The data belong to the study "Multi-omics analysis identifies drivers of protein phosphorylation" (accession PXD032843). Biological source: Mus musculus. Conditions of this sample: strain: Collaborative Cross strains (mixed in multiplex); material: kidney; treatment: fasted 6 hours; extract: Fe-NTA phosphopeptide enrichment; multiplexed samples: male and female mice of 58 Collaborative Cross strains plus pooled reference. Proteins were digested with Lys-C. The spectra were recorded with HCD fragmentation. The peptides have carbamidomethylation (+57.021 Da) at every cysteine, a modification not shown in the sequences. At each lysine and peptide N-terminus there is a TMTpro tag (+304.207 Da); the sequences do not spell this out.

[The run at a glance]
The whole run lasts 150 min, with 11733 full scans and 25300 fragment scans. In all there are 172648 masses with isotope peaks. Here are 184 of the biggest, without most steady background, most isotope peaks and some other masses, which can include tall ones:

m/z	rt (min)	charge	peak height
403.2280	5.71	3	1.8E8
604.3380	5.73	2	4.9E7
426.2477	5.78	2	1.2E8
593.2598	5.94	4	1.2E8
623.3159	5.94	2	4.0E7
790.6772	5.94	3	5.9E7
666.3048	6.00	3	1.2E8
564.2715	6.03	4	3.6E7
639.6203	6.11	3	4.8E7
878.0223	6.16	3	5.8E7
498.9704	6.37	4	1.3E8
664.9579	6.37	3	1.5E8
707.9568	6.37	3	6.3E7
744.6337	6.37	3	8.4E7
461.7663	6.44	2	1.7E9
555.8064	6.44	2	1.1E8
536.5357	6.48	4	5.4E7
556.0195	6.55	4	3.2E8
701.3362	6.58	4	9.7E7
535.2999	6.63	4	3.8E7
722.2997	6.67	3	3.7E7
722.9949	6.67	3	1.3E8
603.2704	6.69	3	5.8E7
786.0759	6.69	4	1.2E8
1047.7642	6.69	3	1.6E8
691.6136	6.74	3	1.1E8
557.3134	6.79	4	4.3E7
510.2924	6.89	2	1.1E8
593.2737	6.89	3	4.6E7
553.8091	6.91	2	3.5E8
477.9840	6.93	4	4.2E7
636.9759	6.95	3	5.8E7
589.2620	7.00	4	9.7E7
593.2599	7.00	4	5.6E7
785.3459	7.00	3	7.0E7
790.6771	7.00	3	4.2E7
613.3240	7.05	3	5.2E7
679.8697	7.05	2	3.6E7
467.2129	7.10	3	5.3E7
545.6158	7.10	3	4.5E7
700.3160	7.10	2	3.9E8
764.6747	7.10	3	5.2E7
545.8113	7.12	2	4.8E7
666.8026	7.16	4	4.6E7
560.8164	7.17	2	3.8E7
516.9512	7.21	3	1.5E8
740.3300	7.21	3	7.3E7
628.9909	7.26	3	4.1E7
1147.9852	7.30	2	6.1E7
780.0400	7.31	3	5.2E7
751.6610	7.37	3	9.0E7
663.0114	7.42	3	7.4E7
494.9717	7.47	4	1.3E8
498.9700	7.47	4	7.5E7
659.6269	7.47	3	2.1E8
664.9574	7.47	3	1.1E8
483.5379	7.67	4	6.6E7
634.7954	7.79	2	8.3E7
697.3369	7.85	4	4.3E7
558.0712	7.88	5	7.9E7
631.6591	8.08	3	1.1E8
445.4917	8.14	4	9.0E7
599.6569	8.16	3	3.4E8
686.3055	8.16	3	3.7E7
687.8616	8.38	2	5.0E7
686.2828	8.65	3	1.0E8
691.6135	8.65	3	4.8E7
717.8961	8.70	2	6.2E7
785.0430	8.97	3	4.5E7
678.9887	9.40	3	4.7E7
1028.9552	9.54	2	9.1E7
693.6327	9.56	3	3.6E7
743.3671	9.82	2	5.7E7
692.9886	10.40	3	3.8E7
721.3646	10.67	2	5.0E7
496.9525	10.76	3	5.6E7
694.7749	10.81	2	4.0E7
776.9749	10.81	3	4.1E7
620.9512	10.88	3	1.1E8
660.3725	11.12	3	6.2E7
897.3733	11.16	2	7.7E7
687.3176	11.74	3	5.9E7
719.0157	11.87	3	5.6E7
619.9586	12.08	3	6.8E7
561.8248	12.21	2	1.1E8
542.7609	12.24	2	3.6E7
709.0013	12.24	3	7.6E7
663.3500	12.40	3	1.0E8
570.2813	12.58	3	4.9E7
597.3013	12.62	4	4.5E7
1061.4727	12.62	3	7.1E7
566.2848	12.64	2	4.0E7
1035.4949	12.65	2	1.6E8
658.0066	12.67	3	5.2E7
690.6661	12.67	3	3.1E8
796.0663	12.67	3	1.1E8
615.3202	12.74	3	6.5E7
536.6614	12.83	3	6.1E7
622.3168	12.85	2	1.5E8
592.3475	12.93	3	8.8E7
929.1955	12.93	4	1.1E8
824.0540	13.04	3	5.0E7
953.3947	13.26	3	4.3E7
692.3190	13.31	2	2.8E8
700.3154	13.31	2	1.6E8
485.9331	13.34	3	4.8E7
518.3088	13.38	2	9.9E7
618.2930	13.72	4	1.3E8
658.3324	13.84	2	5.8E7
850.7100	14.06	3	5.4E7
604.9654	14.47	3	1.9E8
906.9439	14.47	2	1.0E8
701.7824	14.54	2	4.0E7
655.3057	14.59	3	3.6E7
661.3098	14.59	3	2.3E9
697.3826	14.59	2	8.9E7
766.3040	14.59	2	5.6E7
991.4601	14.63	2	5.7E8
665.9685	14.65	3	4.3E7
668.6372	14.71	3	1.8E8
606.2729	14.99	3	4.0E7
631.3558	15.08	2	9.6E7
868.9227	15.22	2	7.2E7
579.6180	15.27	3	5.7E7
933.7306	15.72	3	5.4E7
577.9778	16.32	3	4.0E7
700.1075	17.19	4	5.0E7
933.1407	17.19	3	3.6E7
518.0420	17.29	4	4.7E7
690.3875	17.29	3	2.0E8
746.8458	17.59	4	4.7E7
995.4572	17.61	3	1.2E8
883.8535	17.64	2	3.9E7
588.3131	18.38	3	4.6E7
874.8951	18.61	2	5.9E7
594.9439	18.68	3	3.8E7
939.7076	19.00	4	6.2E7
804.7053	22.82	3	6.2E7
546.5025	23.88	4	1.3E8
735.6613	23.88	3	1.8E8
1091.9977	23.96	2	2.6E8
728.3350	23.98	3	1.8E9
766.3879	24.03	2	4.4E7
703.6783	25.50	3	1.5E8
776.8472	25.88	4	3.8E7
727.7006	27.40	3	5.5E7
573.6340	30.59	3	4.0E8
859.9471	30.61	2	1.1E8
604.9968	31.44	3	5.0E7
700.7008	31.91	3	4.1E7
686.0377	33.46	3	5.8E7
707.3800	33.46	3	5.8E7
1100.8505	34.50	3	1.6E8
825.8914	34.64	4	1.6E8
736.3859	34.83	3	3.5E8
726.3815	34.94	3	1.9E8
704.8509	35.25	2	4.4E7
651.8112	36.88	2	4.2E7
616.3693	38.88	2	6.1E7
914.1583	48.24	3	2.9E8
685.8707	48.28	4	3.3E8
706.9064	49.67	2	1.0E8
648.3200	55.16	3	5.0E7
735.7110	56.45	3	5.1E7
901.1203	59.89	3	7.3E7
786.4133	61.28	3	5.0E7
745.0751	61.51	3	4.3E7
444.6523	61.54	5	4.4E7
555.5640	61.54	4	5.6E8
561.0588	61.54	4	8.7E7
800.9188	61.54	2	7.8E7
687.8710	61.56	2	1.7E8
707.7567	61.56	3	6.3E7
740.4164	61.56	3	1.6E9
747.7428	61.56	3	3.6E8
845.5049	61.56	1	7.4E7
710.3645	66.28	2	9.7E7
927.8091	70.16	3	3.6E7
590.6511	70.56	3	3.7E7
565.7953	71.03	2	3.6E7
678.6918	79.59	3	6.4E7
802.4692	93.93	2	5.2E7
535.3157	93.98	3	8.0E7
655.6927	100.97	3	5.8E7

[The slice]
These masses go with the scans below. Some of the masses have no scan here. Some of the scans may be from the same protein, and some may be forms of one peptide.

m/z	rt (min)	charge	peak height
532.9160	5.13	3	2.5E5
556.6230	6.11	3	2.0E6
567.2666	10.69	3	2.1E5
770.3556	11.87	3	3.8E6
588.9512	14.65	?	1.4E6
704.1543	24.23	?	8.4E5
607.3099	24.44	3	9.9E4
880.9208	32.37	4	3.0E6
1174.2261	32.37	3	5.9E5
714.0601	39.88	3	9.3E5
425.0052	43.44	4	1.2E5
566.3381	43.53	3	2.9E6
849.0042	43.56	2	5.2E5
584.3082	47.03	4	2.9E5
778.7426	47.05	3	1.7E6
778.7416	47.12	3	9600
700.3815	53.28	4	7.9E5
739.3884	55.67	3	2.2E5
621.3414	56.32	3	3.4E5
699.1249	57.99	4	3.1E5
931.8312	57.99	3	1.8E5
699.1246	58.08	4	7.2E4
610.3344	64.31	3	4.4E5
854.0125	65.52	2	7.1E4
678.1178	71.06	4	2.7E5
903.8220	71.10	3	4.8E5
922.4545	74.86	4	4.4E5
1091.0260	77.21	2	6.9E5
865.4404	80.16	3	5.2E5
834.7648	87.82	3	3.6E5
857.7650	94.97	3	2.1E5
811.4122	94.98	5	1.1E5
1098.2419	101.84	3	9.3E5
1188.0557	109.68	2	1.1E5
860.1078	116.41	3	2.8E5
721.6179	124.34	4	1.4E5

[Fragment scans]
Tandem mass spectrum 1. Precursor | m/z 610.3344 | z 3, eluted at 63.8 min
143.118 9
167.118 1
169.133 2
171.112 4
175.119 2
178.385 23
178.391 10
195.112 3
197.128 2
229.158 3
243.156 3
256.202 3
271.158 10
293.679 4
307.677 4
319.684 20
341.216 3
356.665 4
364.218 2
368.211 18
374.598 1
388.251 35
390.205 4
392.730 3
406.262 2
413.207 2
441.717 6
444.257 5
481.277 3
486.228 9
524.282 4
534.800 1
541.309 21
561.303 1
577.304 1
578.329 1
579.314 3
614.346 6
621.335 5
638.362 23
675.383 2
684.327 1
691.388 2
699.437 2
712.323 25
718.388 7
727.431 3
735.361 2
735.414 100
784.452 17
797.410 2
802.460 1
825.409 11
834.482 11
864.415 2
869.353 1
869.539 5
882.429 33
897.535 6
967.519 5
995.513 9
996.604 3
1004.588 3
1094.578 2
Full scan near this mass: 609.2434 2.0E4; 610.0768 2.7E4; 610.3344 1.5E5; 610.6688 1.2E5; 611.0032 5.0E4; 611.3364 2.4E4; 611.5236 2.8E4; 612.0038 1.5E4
Assignment: T[Phospho]PELGIVPPPPTAR
Match confidence: very high, 99%
Ion assignments: 175.119 y1; 444.257 y4; 541.309 y5; 271.158 y5++; 638.362 y6; 319.684 y6++; 735.414 y7; 368.211 y7++; 834.482 y8; 1004.588 y10; 486.228 b1; 712.323 b3; 825.409 b4; 882.429 b5; 995.513 b6; 1094.578 b7; 524.282 y5-NH3; 621.335 y6-NH3; 718.388 y7-NH3; 614.346 b3-H3PO4; 727.431 b4-H3PO4; 784.452 b5-H3PO4; 864.415 b5-H2O; 897.535 b6-H3PO4; 996.604 b7-H3PO4; 684.327 a3; 797.410 a4; 967.519 a6; 143.118 int(LG-CO); 167.118 int(PP-CO); 169.133 int(VP-CO); 171.112 int(LG); 195.112 int(PP); 197.128 int(VP); 561.303 int(PPPPTA)

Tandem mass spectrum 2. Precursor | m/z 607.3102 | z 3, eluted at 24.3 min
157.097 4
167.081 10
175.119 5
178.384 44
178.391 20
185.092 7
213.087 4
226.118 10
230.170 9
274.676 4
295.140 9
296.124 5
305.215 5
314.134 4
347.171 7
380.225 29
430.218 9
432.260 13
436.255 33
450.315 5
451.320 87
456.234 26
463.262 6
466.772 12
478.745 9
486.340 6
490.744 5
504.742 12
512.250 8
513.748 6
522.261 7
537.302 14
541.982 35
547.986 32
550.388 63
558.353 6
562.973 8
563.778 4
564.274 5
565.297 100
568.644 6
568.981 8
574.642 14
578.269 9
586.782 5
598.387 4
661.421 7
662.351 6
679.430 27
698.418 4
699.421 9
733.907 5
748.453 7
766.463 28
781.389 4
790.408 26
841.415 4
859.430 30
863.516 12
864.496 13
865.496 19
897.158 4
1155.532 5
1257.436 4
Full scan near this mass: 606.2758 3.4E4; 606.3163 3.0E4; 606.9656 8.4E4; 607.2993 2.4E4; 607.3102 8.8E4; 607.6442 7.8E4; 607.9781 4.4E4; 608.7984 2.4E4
Assignment: MEPQS[Phospho]PSEVK
Match confidence: very high, 99%
Ion assignments: 451.320 y1; 550.388 y2; 679.430 y3; 766.463 y4; 863.516 y5; 432.260 y5++; 436.255 b1; 565.297 b2; 662.351 b3; 790.408 b4; 661.421 y3-H2O; 748.453 y4-H2O; 466.772 y6-H3PO4++; 859.430 b5-H3PO4; 537.302 a2; 157.097 int(PS-CO); 167.081 int(PS-H2O); 185.092 int(PS); 226.118 int(PQ); 296.124 int(PSE-H2O); 314.134 int(PSE); 305.215 cleaved tag

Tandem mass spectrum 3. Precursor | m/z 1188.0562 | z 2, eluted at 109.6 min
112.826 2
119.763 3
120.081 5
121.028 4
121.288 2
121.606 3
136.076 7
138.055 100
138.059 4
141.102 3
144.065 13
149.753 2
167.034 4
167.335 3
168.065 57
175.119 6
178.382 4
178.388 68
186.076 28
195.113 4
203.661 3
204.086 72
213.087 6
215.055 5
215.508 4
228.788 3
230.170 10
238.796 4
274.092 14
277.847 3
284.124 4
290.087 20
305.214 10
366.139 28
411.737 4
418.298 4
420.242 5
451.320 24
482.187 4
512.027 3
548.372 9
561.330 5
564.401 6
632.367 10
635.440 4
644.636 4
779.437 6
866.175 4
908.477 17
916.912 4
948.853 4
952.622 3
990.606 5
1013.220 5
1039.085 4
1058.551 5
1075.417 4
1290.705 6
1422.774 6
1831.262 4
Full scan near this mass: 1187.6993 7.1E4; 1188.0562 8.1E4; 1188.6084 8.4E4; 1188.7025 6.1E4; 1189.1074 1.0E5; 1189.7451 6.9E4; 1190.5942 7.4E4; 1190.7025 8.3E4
Assignment: unknown

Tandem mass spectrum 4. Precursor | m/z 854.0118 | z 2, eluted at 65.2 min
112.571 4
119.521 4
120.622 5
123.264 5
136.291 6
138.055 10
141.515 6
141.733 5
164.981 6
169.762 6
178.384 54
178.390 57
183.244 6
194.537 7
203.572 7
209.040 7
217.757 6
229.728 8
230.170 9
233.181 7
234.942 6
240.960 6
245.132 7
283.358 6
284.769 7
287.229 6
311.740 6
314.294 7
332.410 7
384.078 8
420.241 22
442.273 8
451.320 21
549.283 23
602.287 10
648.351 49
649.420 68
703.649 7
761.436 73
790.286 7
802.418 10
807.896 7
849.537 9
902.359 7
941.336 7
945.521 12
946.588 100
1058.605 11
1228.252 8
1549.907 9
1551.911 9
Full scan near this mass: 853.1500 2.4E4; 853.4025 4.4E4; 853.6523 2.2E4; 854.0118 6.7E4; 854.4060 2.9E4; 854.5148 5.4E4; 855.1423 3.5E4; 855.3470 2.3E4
Assignment: DEVIPSLPTK
Match confidence: high, 95%
Ion assignments: 451.320 y1; 649.420 y3; 849.537 y5; 946.588 y6; 420.241 b1; 549.283 b2; 648.351 b3; 761.436 b4; 945.521 b6; 1058.605 b7

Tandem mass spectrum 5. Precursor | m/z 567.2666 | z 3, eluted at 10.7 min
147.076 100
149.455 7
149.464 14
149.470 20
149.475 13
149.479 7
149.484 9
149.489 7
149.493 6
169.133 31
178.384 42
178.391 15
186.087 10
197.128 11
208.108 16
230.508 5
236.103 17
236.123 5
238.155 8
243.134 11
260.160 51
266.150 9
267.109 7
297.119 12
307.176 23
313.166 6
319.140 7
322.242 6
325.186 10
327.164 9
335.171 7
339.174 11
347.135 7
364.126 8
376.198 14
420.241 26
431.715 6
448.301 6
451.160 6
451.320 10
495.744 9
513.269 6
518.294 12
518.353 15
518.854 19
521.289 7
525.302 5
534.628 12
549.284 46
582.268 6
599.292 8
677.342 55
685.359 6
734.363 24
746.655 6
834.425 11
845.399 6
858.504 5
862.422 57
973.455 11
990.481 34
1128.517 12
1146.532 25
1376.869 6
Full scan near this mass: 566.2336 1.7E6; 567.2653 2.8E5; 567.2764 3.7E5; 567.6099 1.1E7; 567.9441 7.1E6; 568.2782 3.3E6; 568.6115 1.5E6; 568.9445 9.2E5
Assignment: DEQGQQSS[Phospho]PVLQ
Match confidence: high, 90%
Other contenders: DEQGQQS[Phospho]SPVLQ (very low, 10%)
Ion assignments (top candidate): 147.076 y1; 260.160 y2; 420.241 b1; 549.284 b2; 677.342 b3; 734.363 b4; 862.422 b5; 990.481 b6; 243.134 y2-NH3; 525.302 y5-H3PO4; 845.399 b5-NH3; 973.455 b6-NH3; 1146.532 b8-H3PO4; 521.289 a2; 834.425 a5; 169.133 int(PV-CO); 186.087 int(QG); 197.128 int(PV); 364.126 int(S[Phospho]PV); 451.160 int(SS[Phospho]PV)

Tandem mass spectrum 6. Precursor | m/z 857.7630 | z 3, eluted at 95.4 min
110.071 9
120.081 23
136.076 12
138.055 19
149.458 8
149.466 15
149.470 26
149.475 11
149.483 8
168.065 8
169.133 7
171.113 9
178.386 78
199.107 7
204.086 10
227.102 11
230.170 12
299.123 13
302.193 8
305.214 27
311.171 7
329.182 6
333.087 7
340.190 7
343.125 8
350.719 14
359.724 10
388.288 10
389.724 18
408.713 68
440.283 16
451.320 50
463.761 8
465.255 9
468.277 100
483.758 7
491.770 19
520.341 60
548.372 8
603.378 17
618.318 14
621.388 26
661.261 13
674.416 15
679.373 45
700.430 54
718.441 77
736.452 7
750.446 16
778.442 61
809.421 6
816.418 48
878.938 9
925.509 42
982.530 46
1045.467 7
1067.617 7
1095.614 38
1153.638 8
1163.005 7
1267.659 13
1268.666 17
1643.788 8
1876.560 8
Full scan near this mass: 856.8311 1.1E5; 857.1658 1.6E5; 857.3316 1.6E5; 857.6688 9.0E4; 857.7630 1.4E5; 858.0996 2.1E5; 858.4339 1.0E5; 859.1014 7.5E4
Assignment: YPNVFGIGDCTNLPTS[Phospho]K
Match confidence: very high, 99%
Ion assignments: 451.320 y1; 618.318 y2; 816.418 y4; 408.713 y4++; 465.255 y5++; 468.277 b1; 679.373 b3; 778.442 b4; 925.509 b5; 982.530 b6; 1095.614 b7; 1267.659 b9; 520.341 y2-H3PO4; 621.388 y3-H3PO4; 718.441 y4-H3PO4; 359.724 y4-H3PO4++; 440.283 a1; 750.446 a4; 1067.617 a7; 171.113 int(GI); 199.107 int(PT); 311.171 int(PNV); 329.182 int(TNL); 333.087 int(GDC); 120.081 Imm-F; 136.076 Imm-Y; 305.214 cleaved tag; 1268.666 b9 M+1

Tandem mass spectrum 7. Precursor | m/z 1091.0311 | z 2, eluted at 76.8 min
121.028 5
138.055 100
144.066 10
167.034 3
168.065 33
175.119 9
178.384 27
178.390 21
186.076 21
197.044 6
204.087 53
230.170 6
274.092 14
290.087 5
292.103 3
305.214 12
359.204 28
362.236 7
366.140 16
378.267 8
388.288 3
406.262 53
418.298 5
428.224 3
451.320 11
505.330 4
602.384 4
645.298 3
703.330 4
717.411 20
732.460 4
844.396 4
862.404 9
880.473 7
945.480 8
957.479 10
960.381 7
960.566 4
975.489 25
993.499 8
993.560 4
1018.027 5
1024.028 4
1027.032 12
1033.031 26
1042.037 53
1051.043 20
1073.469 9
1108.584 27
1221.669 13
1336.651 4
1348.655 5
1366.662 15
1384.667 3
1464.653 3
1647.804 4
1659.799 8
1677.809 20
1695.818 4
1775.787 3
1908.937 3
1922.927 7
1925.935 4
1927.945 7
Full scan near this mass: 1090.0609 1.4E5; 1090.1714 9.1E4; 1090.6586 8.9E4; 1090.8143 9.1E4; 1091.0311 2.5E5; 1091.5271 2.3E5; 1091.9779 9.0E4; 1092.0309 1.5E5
Assignment: TPVDYIDLPYSSS[Phospho]PSR
Match confidence: moderate, 80%
Other contenders: TPVDYIDLPYSS[Phospho]SPSR (very low, 5%)
Ion assignments (top candidate): 175.119 y1; 359.204 y3; 960.381 y8; 1073.469 y9; 1464.653 y12; 1775.787 y15; 406.262 b1; 602.384 b3; 717.411 b4; 880.473 b5; 993.560 b6; 1108.584 b7; 1221.669 b8; 428.224 y4-H3PO4; 862.404 y8-H3PO4; 975.489 y9-H3PO4; 1366.662 y12-H3PO4; 1677.809 y15-H3PO4; 378.267 a1; 1042.037 prec-H3PO4++; 703.330 int(PVDYID); 305.214 cleaved tag

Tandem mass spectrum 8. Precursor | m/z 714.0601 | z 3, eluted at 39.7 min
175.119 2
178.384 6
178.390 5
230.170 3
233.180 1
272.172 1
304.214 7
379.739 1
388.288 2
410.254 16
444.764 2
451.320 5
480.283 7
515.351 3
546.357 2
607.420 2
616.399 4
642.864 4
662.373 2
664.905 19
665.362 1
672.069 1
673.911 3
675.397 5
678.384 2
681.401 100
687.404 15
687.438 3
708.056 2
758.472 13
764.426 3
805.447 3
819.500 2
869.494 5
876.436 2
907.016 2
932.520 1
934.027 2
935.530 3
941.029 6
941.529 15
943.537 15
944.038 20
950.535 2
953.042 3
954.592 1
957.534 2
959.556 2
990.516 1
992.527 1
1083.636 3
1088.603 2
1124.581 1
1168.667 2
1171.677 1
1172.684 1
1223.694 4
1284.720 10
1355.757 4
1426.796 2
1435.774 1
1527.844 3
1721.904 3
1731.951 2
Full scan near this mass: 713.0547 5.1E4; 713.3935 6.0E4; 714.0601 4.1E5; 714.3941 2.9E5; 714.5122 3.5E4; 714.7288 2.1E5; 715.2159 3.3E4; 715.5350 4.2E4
Assignment: PLTAAPVEAS[Phospho]PDRK
Match confidence: very high, 99%
Ion assignments: 451.320 y1; 607.420 y2; 304.214 y2++; 819.500 y4; 410.254 y4++; 515.351 b2; 616.399 b3; 687.438 b4; 758.472 b5; 954.592 b7; 1083.636 b8; 444.764 y5-H3PO4++; 959.556 y6-H3PO4; 480.283 y6-H3PO4++; 1088.603 y7-H3PO4; 1284.720 y9-H3PO4; 642.864 y9-H3PO4++; 1355.757 y10-H3PO4; 678.384 y10-H3PO4++; 1426.796 y11-H3PO4; 1527.844 y12-H3PO4; 764.426 y12-H3PO4++; 1223.694 b10-H3PO4; 1435.774 b12-H3PO4; 681.401 prec-H3PO4+++; 708.056 prec-H2O+++

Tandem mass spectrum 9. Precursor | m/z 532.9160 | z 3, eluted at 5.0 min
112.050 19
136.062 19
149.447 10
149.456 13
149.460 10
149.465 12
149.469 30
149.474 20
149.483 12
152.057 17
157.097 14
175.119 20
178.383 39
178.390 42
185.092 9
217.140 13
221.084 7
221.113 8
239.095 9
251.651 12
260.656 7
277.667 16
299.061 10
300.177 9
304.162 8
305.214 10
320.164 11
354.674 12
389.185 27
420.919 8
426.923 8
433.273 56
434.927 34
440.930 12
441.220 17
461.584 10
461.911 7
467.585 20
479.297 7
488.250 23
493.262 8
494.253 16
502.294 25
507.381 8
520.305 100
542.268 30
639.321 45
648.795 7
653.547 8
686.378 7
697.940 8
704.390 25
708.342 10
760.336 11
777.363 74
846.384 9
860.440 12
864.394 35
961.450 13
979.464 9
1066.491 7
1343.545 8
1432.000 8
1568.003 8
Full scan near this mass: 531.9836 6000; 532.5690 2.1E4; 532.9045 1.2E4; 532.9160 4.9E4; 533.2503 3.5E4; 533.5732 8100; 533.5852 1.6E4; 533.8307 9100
Assignment: QSPSSS[Phospho]PTHER
Match confidence: very high, 98%
Ion assignments: 175.119 y1; 304.162 y2; 441.220 y3; 221.113 y3++; 542.268 y4; 639.321 y5; 320.164 y5++; 433.273 b1; 520.305 b2; 704.390 b4; 708.342 y6-H3PO4; 354.674 y6-H3PO4++; 979.464 y9-H3PO4; 1066.491 y10-H3PO4; 502.294 b2-H2O; 686.378 b4-H2O; 860.440 b6-H3PO4; 305.214 cleaved tag

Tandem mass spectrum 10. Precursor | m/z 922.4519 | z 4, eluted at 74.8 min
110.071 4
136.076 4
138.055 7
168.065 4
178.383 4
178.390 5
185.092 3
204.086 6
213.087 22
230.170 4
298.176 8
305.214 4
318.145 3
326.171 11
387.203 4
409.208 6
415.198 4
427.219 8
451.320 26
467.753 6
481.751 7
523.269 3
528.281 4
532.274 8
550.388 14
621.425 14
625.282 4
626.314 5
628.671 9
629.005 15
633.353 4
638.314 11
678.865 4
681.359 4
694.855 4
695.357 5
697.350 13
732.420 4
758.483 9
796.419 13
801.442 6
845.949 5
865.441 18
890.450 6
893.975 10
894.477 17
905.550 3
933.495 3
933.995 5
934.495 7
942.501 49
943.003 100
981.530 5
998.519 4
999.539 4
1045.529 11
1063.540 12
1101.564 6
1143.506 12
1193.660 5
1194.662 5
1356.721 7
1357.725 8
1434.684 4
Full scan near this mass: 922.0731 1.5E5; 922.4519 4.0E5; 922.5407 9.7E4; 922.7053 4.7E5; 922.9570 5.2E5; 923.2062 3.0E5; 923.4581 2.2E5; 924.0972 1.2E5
Assignment: M[Oxidation]SSAVS[Phospho]PTPDITSEPPGYIYSSNFHAVK
Match confidence: very high, 98%
Ion assignments: 451.320 y1; 550.388 y2; 621.425 y3; 758.483 y4; 905.550 y5; 1193.660 y8; 1356.721 y9; 678.865 y9++; 893.975 y13++; 942.501 y14++; 628.671 y14+++; 626.314 b3; 697.350 b4; 796.419 b5; 933.495 y14-H2O++; 933.995 y14-NH3++; 998.519 y15-NH3++; 633.353 b4-CH4SO; 732.420 b5-CH4SO; 865.441 b6-H3PO4; 1063.540 b8-H3PO4; 1143.506 b8-H2O; 185.092 int(PD-CO); 213.087 int(PD); 318.145 int(PGY); 326.171 int(PDI); 415.198 int(PPGY); 427.219 int(TPDI); 528.281 int(PPGYI); 110.071 Imm-H; 136.076 Imm-Y; 305.214 cleaved tag; 629.005 y14+++ M+1; 894.477 y13++ M+1; 934.495 y14-NH3++ M+1; 943.003 y14++ M+1; 1194.662 y8 M+1; 1357.725 y9 M+1

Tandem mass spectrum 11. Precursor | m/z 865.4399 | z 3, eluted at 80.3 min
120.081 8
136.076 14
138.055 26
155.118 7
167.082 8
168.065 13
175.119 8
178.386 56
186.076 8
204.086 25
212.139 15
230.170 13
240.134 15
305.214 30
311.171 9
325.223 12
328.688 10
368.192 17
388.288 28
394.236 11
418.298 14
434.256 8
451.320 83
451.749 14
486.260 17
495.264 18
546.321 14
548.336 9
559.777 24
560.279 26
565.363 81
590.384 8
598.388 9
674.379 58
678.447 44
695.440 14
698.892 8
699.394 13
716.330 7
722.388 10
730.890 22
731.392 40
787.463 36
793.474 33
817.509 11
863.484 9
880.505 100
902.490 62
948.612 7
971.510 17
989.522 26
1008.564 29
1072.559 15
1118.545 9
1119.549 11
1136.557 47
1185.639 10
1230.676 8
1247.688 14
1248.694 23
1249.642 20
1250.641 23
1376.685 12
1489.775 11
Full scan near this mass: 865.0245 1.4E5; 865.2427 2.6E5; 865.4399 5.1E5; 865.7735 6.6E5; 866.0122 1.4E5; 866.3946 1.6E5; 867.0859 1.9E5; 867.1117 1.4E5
Assignment: PGSQLDSM[Oxidation]LGS[Phospho]LQSDLNK
Match confidence: very high, 99%
Ion assignments: 451.320 y1; 565.363 y2; 678.447 y3; 793.474 y4; 880.505 y5; 1008.564 y6; 546.321 b3; 674.379 b4; 787.463 b5; 902.490 b6; 989.522 b7; 1136.557 b8; 1249.642 b9; 548.336 y2-NH3; 863.484 y5-NH3; 1247.688 y9-H3PO4; 971.510 b7-H2O; 1072.559 b8-CH4SO; 1118.545 b8-H2O; 1185.639 b9-CH4SO; 305.214 cleaved tag; 1119.549 b8-H2O M+1; 1250.641 b9 M+1

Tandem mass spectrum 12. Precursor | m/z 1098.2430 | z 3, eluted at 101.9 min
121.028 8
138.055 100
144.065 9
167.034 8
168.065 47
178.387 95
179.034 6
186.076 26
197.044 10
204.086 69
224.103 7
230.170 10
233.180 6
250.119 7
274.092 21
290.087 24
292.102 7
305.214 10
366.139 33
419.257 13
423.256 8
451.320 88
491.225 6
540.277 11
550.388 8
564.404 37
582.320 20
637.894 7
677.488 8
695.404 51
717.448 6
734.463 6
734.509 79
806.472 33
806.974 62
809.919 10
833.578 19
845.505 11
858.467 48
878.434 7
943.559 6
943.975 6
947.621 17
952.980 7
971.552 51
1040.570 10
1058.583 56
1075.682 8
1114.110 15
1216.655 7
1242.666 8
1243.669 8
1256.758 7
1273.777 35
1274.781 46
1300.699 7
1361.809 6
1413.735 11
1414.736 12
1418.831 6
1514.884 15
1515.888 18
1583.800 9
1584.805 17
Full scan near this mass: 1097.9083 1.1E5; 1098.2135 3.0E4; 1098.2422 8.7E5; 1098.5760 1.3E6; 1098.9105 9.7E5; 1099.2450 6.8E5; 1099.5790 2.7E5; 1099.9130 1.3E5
Assignment: NYLYLSPSGNTS[Phospho]PPGSPTQNVGLLK
Match confidence: high, 85%
Other contenders: NYLYLSPSGNT[Phospho]SPPGSPTQNVGLLK (very low, 10%)
Ion assignments (top candidate): 451.320 y1; 564.404 y2; 677.488 y3; 734.509 y4; 833.578 y5; 947.621 y6; 1075.682 y7; 1273.777 y9; 1514.884 y12; 806.472 y13++; 419.257 b1; 582.320 b2; 695.404 b3; 858.467 b4; 971.552 b5; 1058.583 b6; 1242.666 b8; 1413.735 b10; 1256.758 y9-NH3; 1040.570 b6-H2O; 1583.800 b12-H3PO4; 943.559 a5; 540.277 int(PTQNV); 305.214 cleaved tag; 806.974 y13++ M+1; 1243.669 b8 M+1; 1274.781 y9 M+1; 1414.736 b10 M+1; 1515.888 y12 M+1; 1584.805 b12-H3PO4 M+1

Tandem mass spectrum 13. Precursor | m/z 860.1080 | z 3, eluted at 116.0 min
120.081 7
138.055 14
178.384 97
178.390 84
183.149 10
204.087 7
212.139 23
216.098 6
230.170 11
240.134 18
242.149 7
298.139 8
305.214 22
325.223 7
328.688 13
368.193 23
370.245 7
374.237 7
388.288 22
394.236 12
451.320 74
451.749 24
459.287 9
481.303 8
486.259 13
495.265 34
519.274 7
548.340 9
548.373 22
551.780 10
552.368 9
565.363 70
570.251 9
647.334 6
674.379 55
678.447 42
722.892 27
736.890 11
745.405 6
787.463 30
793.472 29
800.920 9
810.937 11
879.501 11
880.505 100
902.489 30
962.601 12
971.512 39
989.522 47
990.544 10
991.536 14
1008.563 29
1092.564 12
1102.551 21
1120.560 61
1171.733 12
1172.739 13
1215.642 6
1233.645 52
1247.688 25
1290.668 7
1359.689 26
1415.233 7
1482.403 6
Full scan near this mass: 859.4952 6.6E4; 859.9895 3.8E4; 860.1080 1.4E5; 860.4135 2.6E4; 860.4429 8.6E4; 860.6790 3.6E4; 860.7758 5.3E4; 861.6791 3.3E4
Relative to scan 11, the neutral mass is about 16.00 Da lighter. The peaks in common include scan 11's b6, b7, y1, y2, y3, y4, y5 and y6. Shifted by that mass: scan 11's b8 to 1120.560, b9 to 1233.645.
Assignment: PGSQLDSMLGS[Phospho]LQSDLNK
Match confidence: very high, 99%
Ion assignments: 451.320 y1; 565.363 y2; 678.447 y3; 793.472 y4; 880.505 y5; 1008.563 y6; 459.287 b2; 674.379 b4; 787.463 b5; 902.489 b6; 989.522 b7; 1120.560 b8; 1233.645 b9; 1290.668 b10; 548.340 y2-NH3; 991.536 y6-NH3; 1247.688 y9-H3PO4; 971.512 b7-H2O; 1102.551 b8-H2O; 1215.642 b9-H2O; 1359.689 b11-H3PO4; 1092.564 a8; 216.098 int(SQ); 242.149 int(QL); 305.214 cleaved tag

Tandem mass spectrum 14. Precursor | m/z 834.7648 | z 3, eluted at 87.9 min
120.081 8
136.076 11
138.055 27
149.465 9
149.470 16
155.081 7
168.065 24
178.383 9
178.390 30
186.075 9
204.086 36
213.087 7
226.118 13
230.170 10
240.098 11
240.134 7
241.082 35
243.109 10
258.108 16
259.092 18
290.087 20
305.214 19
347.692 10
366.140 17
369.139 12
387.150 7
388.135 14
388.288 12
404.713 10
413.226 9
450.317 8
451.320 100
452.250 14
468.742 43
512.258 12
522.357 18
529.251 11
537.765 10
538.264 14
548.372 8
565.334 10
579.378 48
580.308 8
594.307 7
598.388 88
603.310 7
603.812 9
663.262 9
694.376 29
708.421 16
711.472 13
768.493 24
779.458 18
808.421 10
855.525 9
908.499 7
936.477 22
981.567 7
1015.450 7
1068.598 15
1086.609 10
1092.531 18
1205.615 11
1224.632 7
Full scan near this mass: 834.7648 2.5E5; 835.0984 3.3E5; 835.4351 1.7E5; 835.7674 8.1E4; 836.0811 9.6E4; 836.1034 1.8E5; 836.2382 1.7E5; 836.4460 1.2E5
Assignment: M[Oxidation]LENQSS[Phospho]LLSGSSGIFK
Match confidence: moderate, 65%
Other contenders: M[Oxidation]LENQSSLLSGS[Phospho]SGIFK (very low, 15%); M[Oxidation]LENQS[Phospho]SLLSGSSGIFK (very low, 15%); M[Oxidation]LENQSSLLS[Phospho]GSSGIFK (very low, 5%)
Ion assignments (top candidate): 451.320 y1; 598.388 y2; 711.472 y3; 768.493 y4; 855.525 y5; 1086.609 y8; 452.250 b1; 565.334 b2; 694.376 b3; 808.421 b4; 936.477 b5; 981.567 y7-H2O; 1068.598 y8-H2O; 1092.531 b7-H3PO4; 1205.615 b8-H3PO4; 120.081 Imm-F; 305.214 cleaved tag

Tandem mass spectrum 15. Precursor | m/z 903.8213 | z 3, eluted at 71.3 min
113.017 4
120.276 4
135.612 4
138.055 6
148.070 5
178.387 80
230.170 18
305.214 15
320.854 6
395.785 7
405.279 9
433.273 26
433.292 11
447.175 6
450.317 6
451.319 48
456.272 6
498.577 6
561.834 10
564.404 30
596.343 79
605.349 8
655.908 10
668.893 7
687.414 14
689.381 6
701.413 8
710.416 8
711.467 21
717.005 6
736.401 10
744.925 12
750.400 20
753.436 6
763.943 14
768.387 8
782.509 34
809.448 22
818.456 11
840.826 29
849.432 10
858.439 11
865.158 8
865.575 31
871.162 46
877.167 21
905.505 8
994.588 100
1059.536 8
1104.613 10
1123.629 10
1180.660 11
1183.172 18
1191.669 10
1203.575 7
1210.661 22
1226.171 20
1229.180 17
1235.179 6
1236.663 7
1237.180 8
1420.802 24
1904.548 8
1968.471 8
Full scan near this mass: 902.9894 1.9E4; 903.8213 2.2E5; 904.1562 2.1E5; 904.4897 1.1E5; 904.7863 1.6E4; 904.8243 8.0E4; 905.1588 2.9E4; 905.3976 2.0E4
Assignment: QKPCS[Phospho]PLSEPDAFLK
Match confidence: very high, 99%
Ion assignments: 451.319 y1; 564.404 y2; 711.467 y3; 782.509 y4; 994.588 y6; 1123.629 y7; 1210.661 y8; 1420.802 y10; 433.273 b1; 865.575 b2; 433.292 b2++; 561.834 b4++; 750.400 b7++; 858.439 b9++; 1191.669 b5-H3PO4; 596.343 b5-H3PO4++; 701.413 b7-H3PO4++; 744.925 b8-H3PO4++; 809.448 b9-H3PO4++; 849.432 b9-H2O++; 405.279 a1; 871.162 prec-H3PO4+++; 305.214 cleaved tag

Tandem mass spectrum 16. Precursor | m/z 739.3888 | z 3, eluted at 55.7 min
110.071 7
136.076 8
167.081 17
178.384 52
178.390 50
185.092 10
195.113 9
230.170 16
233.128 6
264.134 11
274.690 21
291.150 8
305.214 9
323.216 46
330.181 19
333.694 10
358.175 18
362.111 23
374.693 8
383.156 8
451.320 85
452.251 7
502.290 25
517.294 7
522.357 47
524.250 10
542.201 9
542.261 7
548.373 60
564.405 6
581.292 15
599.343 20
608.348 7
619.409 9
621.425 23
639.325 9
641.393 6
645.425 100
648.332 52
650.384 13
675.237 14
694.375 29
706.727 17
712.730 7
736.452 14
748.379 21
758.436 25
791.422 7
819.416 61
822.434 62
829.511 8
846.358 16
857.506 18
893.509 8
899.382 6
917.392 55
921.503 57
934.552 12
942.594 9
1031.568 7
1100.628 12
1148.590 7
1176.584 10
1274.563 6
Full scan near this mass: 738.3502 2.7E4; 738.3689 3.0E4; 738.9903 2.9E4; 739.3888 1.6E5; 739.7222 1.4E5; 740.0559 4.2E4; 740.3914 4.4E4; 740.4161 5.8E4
Assignment: M[Oxidation]EIQVPPS[Phospho]PTDVAK
Match confidence: high, 95%
Ion assignments: 451.320 y1; 522.357 y2; 621.425 y3; 736.452 y4; 934.552 y6; 648.332 y9++; 452.251 b1; 581.292 b2; 694.375 b3; 822.434 b4; 921.503 b5; 502.290 y7-H3PO4++; 1100.628 y8-H3PO4; 599.343 y9-H3PO4++; 639.325 y9-H2O++; 517.294 b2-CH4SO; 758.436 b4-CH4SO; 857.506 b5-CH4SO; 893.509 a5; 706.727 prec-H3PO4+++; 362.111 int(PPS[Phospho]); 675.237 int(PPS[Phospho]PTD); 305.214 cleaved tag

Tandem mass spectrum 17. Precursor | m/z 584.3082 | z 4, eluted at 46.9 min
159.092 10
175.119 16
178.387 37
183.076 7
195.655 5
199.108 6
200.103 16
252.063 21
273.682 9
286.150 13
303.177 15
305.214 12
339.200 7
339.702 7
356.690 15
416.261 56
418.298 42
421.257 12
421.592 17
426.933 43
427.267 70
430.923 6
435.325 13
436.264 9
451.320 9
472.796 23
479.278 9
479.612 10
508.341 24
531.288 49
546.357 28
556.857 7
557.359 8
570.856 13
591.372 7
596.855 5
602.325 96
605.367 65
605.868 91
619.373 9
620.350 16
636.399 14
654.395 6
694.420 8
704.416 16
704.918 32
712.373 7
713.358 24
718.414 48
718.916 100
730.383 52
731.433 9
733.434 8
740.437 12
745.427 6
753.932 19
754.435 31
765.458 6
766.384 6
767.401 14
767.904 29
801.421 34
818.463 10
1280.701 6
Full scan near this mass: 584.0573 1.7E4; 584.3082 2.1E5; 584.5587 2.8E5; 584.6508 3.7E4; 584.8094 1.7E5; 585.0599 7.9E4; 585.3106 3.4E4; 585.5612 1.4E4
Assignment: LQLERPVS[Phospho]PEAQADLQR
Match confidence: very high, 99%
Ion assignments: 175.119 y1; 303.177 y2; 416.261 y3; 531.288 y4; 602.325 y5; 730.383 y6; 801.421 y7; 418.298 b1; 546.357 b2; 472.796 b5++; 570.856 b7++; 767.401 b10++; 286.150 y2-NH3; 712.373 y6-H2O; 713.358 y6-NH3; 356.690 y6-H2O++; 605.367 b8-H3PO4++; 718.414 b10-H3PO4++; 753.932 b11-H3PO4++; 200.103 int(AQ); 305.214 cleaved tag; 605.868 b8-H3PO4++ M+1; 754.435 b11-H3PO4++ M+1

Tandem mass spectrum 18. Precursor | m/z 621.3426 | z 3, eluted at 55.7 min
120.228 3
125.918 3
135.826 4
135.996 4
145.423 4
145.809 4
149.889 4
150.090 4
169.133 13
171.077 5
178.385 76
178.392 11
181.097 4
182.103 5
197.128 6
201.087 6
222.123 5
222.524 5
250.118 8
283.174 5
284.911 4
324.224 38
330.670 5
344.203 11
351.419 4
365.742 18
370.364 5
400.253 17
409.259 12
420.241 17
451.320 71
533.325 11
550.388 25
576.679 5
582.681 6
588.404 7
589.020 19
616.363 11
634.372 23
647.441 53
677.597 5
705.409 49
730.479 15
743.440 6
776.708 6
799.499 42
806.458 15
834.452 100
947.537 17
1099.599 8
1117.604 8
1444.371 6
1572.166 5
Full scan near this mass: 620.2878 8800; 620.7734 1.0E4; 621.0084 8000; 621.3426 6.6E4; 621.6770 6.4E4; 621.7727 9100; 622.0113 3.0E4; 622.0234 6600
Assignment: DITAELST[Phospho]PVK
Match confidence: high, 95%
Ion assignments: 451.320 y1; 550.388 y2; 647.441 y3; 324.224 y3++; 420.241 b1; 533.325 b2; 634.372 b3; 705.409 b4; 834.452 b5; 947.537 b6; 730.479 y4-H3PO4; 365.742 y4-H3PO4++; 409.259 y5-H3PO4++; 616.363 b3-H2O; 1117.604 b8-H3PO4; 806.458 a5; 169.133 int(PV-CO); 197.128 int(PV); 201.087 int(AE)

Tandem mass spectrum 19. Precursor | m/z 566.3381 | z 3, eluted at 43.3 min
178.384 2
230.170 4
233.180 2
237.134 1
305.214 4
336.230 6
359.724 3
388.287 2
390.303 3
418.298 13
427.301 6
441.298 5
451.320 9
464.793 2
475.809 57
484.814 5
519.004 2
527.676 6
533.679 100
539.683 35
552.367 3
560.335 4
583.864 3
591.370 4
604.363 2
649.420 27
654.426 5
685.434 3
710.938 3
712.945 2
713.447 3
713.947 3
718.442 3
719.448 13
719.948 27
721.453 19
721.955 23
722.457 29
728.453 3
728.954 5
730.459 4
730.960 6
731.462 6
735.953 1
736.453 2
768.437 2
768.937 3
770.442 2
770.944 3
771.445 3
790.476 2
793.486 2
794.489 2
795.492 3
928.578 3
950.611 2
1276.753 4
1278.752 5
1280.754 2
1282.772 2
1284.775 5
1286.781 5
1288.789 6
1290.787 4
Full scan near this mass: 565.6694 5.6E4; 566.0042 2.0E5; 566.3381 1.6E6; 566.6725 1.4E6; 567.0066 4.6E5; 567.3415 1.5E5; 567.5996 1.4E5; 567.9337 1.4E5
Assignment: LPRPLS[Phospho]PTK
Match confidence: very high, 99%
Ion assignments: 451.320 y1; 552.367 y2; 649.420 y3; 418.298 b1; 336.230 b3++; 441.298 b5++; 718.442 y4-H3PO4; 359.724 y4-H3PO4++; 928.578 y6-H3PO4; 464.793 y6-H3PO4++; 591.370 y8-H3PO4++; 654.426 b3-NH3; 950.611 b6-H3PO4; 475.809 b6-H3PO4++; 390.303 a1; 533.679 prec-H3PO4+++; 560.335 prec-H2O+++; 305.214 cleaved tag

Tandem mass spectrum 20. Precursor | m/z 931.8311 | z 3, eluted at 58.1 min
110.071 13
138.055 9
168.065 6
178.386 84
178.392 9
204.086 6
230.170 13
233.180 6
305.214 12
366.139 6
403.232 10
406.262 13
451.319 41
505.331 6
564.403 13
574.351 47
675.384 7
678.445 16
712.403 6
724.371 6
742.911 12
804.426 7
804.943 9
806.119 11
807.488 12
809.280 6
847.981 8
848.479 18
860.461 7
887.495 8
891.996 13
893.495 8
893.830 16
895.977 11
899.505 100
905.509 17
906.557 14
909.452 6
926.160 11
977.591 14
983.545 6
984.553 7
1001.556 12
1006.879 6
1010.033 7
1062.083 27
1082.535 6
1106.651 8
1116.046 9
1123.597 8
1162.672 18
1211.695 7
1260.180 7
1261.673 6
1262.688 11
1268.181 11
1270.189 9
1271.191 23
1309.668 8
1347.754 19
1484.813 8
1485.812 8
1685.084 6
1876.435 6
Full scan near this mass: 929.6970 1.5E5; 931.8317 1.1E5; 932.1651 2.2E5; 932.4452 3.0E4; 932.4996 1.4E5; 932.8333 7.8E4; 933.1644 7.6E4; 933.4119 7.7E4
Assignment: TVS[Phospho]PGSVSPIHGQGQAVENLK
Match confidence: high, 95%
Ion assignments: 451.319 y1; 564.403 y2; 678.445 y3; 807.488 y4; 906.557 y5; 977.591 y6; 1162.672 y8; 1347.754 y10; 1484.813 y11; 742.911 y11++; 847.981 y13++; 984.553 y16++; 406.262 b1; 505.331 b2; 1309.668 b10; 574.351 b3-H3PO4; 1001.556 b8-H3PO4; 1211.695 b10-H3PO4; 926.160 prec-NH3+++; 110.071 Imm-H; 305.214 cleaved tag; 1485.812 y11 M+1

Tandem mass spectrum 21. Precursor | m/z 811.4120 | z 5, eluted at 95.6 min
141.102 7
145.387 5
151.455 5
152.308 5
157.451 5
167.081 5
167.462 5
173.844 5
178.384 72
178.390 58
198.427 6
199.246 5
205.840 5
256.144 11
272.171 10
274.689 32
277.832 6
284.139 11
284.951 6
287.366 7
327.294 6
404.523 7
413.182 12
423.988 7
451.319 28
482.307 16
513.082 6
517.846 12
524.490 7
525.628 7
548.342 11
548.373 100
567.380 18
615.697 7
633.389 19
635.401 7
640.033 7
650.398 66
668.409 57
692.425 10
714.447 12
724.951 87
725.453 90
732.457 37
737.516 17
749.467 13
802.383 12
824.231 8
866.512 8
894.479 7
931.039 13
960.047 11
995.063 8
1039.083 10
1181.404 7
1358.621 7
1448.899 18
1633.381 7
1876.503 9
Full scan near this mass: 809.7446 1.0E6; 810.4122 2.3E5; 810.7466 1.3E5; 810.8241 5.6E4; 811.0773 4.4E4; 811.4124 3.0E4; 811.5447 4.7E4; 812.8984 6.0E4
Assignment: KPSLVSDLPWEGAS[Phospho]PQSPSFSGSEDSGSPK
Match confidence: very low, 35%
Other contenders: KPSLVSDLPWEGASPQS[Phospho]PSFSGSEDSGSPK (very low, 30%); KPSLVSDLPWEGASPQSPSFS[Phospho]GSEDSGSPK (very low, 10%); KPSLVSDLPWEGASPQSPS[Phospho]FSGSEDSGSPK (very low, 5%)
Ion assignments (top candidate): 451.319 y1; 548.373 y2; 274.689 y2++; 635.401 y3; 692.425 y4; 894.479 y6; 737.516 b1; 517.846 b4++; 567.380 b5++; 668.409 b7++; 1448.899 b8; 724.951 b8++; 866.512 b10++; 931.039 b11++; 995.063 b13++; 413.182 int(PWE); 725.453 b8++ M+1

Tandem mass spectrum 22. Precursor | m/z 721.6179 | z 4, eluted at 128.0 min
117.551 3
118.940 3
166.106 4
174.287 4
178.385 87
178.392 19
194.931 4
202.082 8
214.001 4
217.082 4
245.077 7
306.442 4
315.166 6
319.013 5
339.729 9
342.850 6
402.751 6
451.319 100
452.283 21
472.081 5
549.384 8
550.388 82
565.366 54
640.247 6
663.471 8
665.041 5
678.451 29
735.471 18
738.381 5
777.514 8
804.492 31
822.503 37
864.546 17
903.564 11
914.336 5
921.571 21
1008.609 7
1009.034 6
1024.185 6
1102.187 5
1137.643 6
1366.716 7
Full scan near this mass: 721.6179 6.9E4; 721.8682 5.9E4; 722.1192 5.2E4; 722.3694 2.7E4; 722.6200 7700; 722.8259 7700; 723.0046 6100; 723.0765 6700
Assignment: FIIGSVSEDNS[Phospho]EDEISNLVK
Match confidence: high, 95%
Ion assignments: 451.319 y1; 550.388 y2; 663.471 y3; 777.514 y4; 864.546 y5; 452.283 b1; 565.366 b2; 678.451 b3; 735.471 b4; 822.503 b5; 921.571 b6; 1008.609 b7; 1137.643 b8; 1366.716 b10; 804.492 b5-H2O; 903.564 b6-H2O; 202.082 int(SN); 217.082 int(SE); 245.077 int(ED); 315.166 int(ISN)

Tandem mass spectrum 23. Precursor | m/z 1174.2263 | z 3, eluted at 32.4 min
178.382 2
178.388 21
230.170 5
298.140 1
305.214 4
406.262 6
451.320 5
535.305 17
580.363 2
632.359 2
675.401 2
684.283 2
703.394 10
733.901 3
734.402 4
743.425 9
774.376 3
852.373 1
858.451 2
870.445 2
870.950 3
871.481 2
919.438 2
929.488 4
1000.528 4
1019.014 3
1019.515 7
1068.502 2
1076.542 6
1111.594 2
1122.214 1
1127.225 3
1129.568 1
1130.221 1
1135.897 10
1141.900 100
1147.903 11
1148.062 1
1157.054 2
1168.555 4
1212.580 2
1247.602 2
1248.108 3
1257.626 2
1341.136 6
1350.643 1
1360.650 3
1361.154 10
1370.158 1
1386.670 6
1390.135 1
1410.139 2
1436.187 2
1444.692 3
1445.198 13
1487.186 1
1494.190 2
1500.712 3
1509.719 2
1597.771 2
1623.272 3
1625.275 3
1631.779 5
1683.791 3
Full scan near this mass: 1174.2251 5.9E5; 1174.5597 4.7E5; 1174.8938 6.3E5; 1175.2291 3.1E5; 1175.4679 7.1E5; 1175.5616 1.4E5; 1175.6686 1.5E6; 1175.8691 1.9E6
Assignment: TEPAPAEEQEPAEGTDQARLS[Phospho]ADYEK
Match confidence: very high, 98%
Ion assignments: 451.320 y1; 580.363 y2; 743.425 y3; 858.451 y4; 929.488 y5; 919.438 y13++; 406.262 b1; 535.305 b2; 632.359 b3; 703.394 b4; 871.481 b6; 1000.528 b7; 1129.568 b8; 1257.626 b9; 1386.670 b10; 1683.791 b13; 733.901 y10-H3PO4++; 774.376 y10-NH3++; 870.445 y13-H3PO4++; 1019.014 y16-H3PO4++; 1360.650 y22-H3PO4++; 1444.692 y24-H3PO4++; 1247.602 b21-H3PO4++; 675.401 a4; 1168.555 prec-NH3+++; 298.140 int(EPA); 684.283 int(PAEEQE); 305.214 cleaved tag; 734.402 y10-H3PO4++ M+1; 870.950 y13-H3PO4++ M+1; 1019.515 y16-H3PO4++ M+1; 1248.108 b21-H3PO4++ M+1; 1361.154 y22-H3PO4++ M+1

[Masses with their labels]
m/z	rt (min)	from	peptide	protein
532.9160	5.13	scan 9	QSPSSS[Phospho]PTHER	Pcyt1a
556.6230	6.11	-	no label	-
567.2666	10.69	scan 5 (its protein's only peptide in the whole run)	DEQGQQSS[Phospho]PVLQ (site uncertain)	Trmt10a (rests on one peptide)
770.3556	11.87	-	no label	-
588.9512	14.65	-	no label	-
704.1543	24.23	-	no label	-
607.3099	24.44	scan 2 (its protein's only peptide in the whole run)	MEPQS[Phospho]PSEVK	Mecom (rests on one peptide)
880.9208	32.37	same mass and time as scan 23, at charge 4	TEPAPAEEQEPAEGTDQARLS[Phospho]ADYEK	Akap12
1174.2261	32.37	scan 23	TEPAPAEEQEPAEGTDQARLS[Phospho]ADYEK	Akap12
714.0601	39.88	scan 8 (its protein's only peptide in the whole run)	PLTAAPVEAS[Phospho]PDRK	Rab11fip5 (rests on one peptide)
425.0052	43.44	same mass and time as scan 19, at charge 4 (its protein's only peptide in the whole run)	LPRPLS[Phospho]PTK	Ppp1r13b (or a close relative) (rests on one peptide)
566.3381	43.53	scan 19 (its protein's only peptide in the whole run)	LPRPLS[Phospho]PTK	Ppp1r13b (or a close relative) (rests on one peptide)
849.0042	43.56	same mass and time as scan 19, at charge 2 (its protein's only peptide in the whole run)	LPRPLS[Phospho]PTK	Ppp1r13b (or a close relative) (rests on one peptide)
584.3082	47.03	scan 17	LQLERPVS[Phospho]PEAQADLQR	Nhsl3
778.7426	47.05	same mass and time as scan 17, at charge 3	LQLERPVS[Phospho]PEAQADLQR	Nhsl3
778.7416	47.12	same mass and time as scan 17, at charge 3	LQLERPVS[Phospho]PEAQADLQR	Nhsl3
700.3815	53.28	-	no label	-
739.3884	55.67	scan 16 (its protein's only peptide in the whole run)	M[Oxidation]EIQVPPS[Phospho]PTDVAK	Arhgap21 (rests on one peptide)
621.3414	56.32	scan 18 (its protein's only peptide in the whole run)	DITAELST[Phospho]PVK	Aftph (rests on one peptide)
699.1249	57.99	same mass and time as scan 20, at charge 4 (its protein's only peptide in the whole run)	TVS[Phospho]PGSVSPIHGQGQAVENLK	Itsn2 (rests on one peptide)
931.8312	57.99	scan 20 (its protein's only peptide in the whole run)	TVS[Phospho]PGSVSPIHGQGQAVENLK	Itsn2 (rests on one peptide)
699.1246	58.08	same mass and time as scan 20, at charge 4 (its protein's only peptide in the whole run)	TVS[Phospho]PGSVSPIHGQGQAVENLK	Itsn2 (rests on one peptide)
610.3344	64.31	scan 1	T[Phospho]PELGIVPPPPTAR	Dennd1a
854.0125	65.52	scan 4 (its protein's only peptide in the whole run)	DEVIPSLPTK	Ogn (rests on one peptide)
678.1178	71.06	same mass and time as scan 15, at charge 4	QKPCS[Phospho]PLSEPDAFLK	Znf318
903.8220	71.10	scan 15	QKPCS[Phospho]PLSEPDAFLK	Znf318
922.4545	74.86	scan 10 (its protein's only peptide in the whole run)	M[Oxidation]SSAVS[Phospho]PTPDITSEPPGYIYSSNFHAVK	a variant or close relative of Sorbs1 (rests on one peptide)
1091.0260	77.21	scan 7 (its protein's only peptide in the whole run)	TPVDYIDLPYSSS[Phospho]PSR (site uncertain)	Sorbs1 (rests on one peptide)
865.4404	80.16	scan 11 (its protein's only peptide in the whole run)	PGSQLDSM[Oxidation]LGS[Phospho]LQSDLNK	Pxn (rests on one peptide)
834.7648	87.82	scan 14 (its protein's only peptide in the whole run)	M[Oxidation]LENQSS[Phospho]LLSGSSGIFK (site uncertain)	Slc16a10 (rests on one peptide)
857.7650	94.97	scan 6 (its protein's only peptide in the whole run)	YPNVFGIGDCTNLPTS[Phospho]K	Sqor (rests on one peptide)
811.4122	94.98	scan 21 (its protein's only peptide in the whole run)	KPSLVSDLPWEGAS[Phospho]PQSPSFSGSEDSGSPK (only a guess)	Sntb2, if the peptide is right (rests on one peptide)
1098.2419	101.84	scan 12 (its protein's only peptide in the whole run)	NYLYLSPSGNTS[Phospho]PPGSPTQNVGLLK (site uncertain)	Tpd52 (rests on one peptide)
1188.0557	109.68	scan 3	no label	-
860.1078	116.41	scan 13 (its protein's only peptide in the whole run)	PGSQLDSMLGS[Phospho]LQSDLNK	Pxn (rests on one peptide)
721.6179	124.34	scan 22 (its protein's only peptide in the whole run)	FIIGSVSEDNS[Phospho]EDEISNLVK	Acaca (rests on one peptide)

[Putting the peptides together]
- Scans 7 and 10: 2 peptides of Sorbin and SH3 domain containing 1 (Sorbs1, A0A5F8MPJ2) or of its close relatives.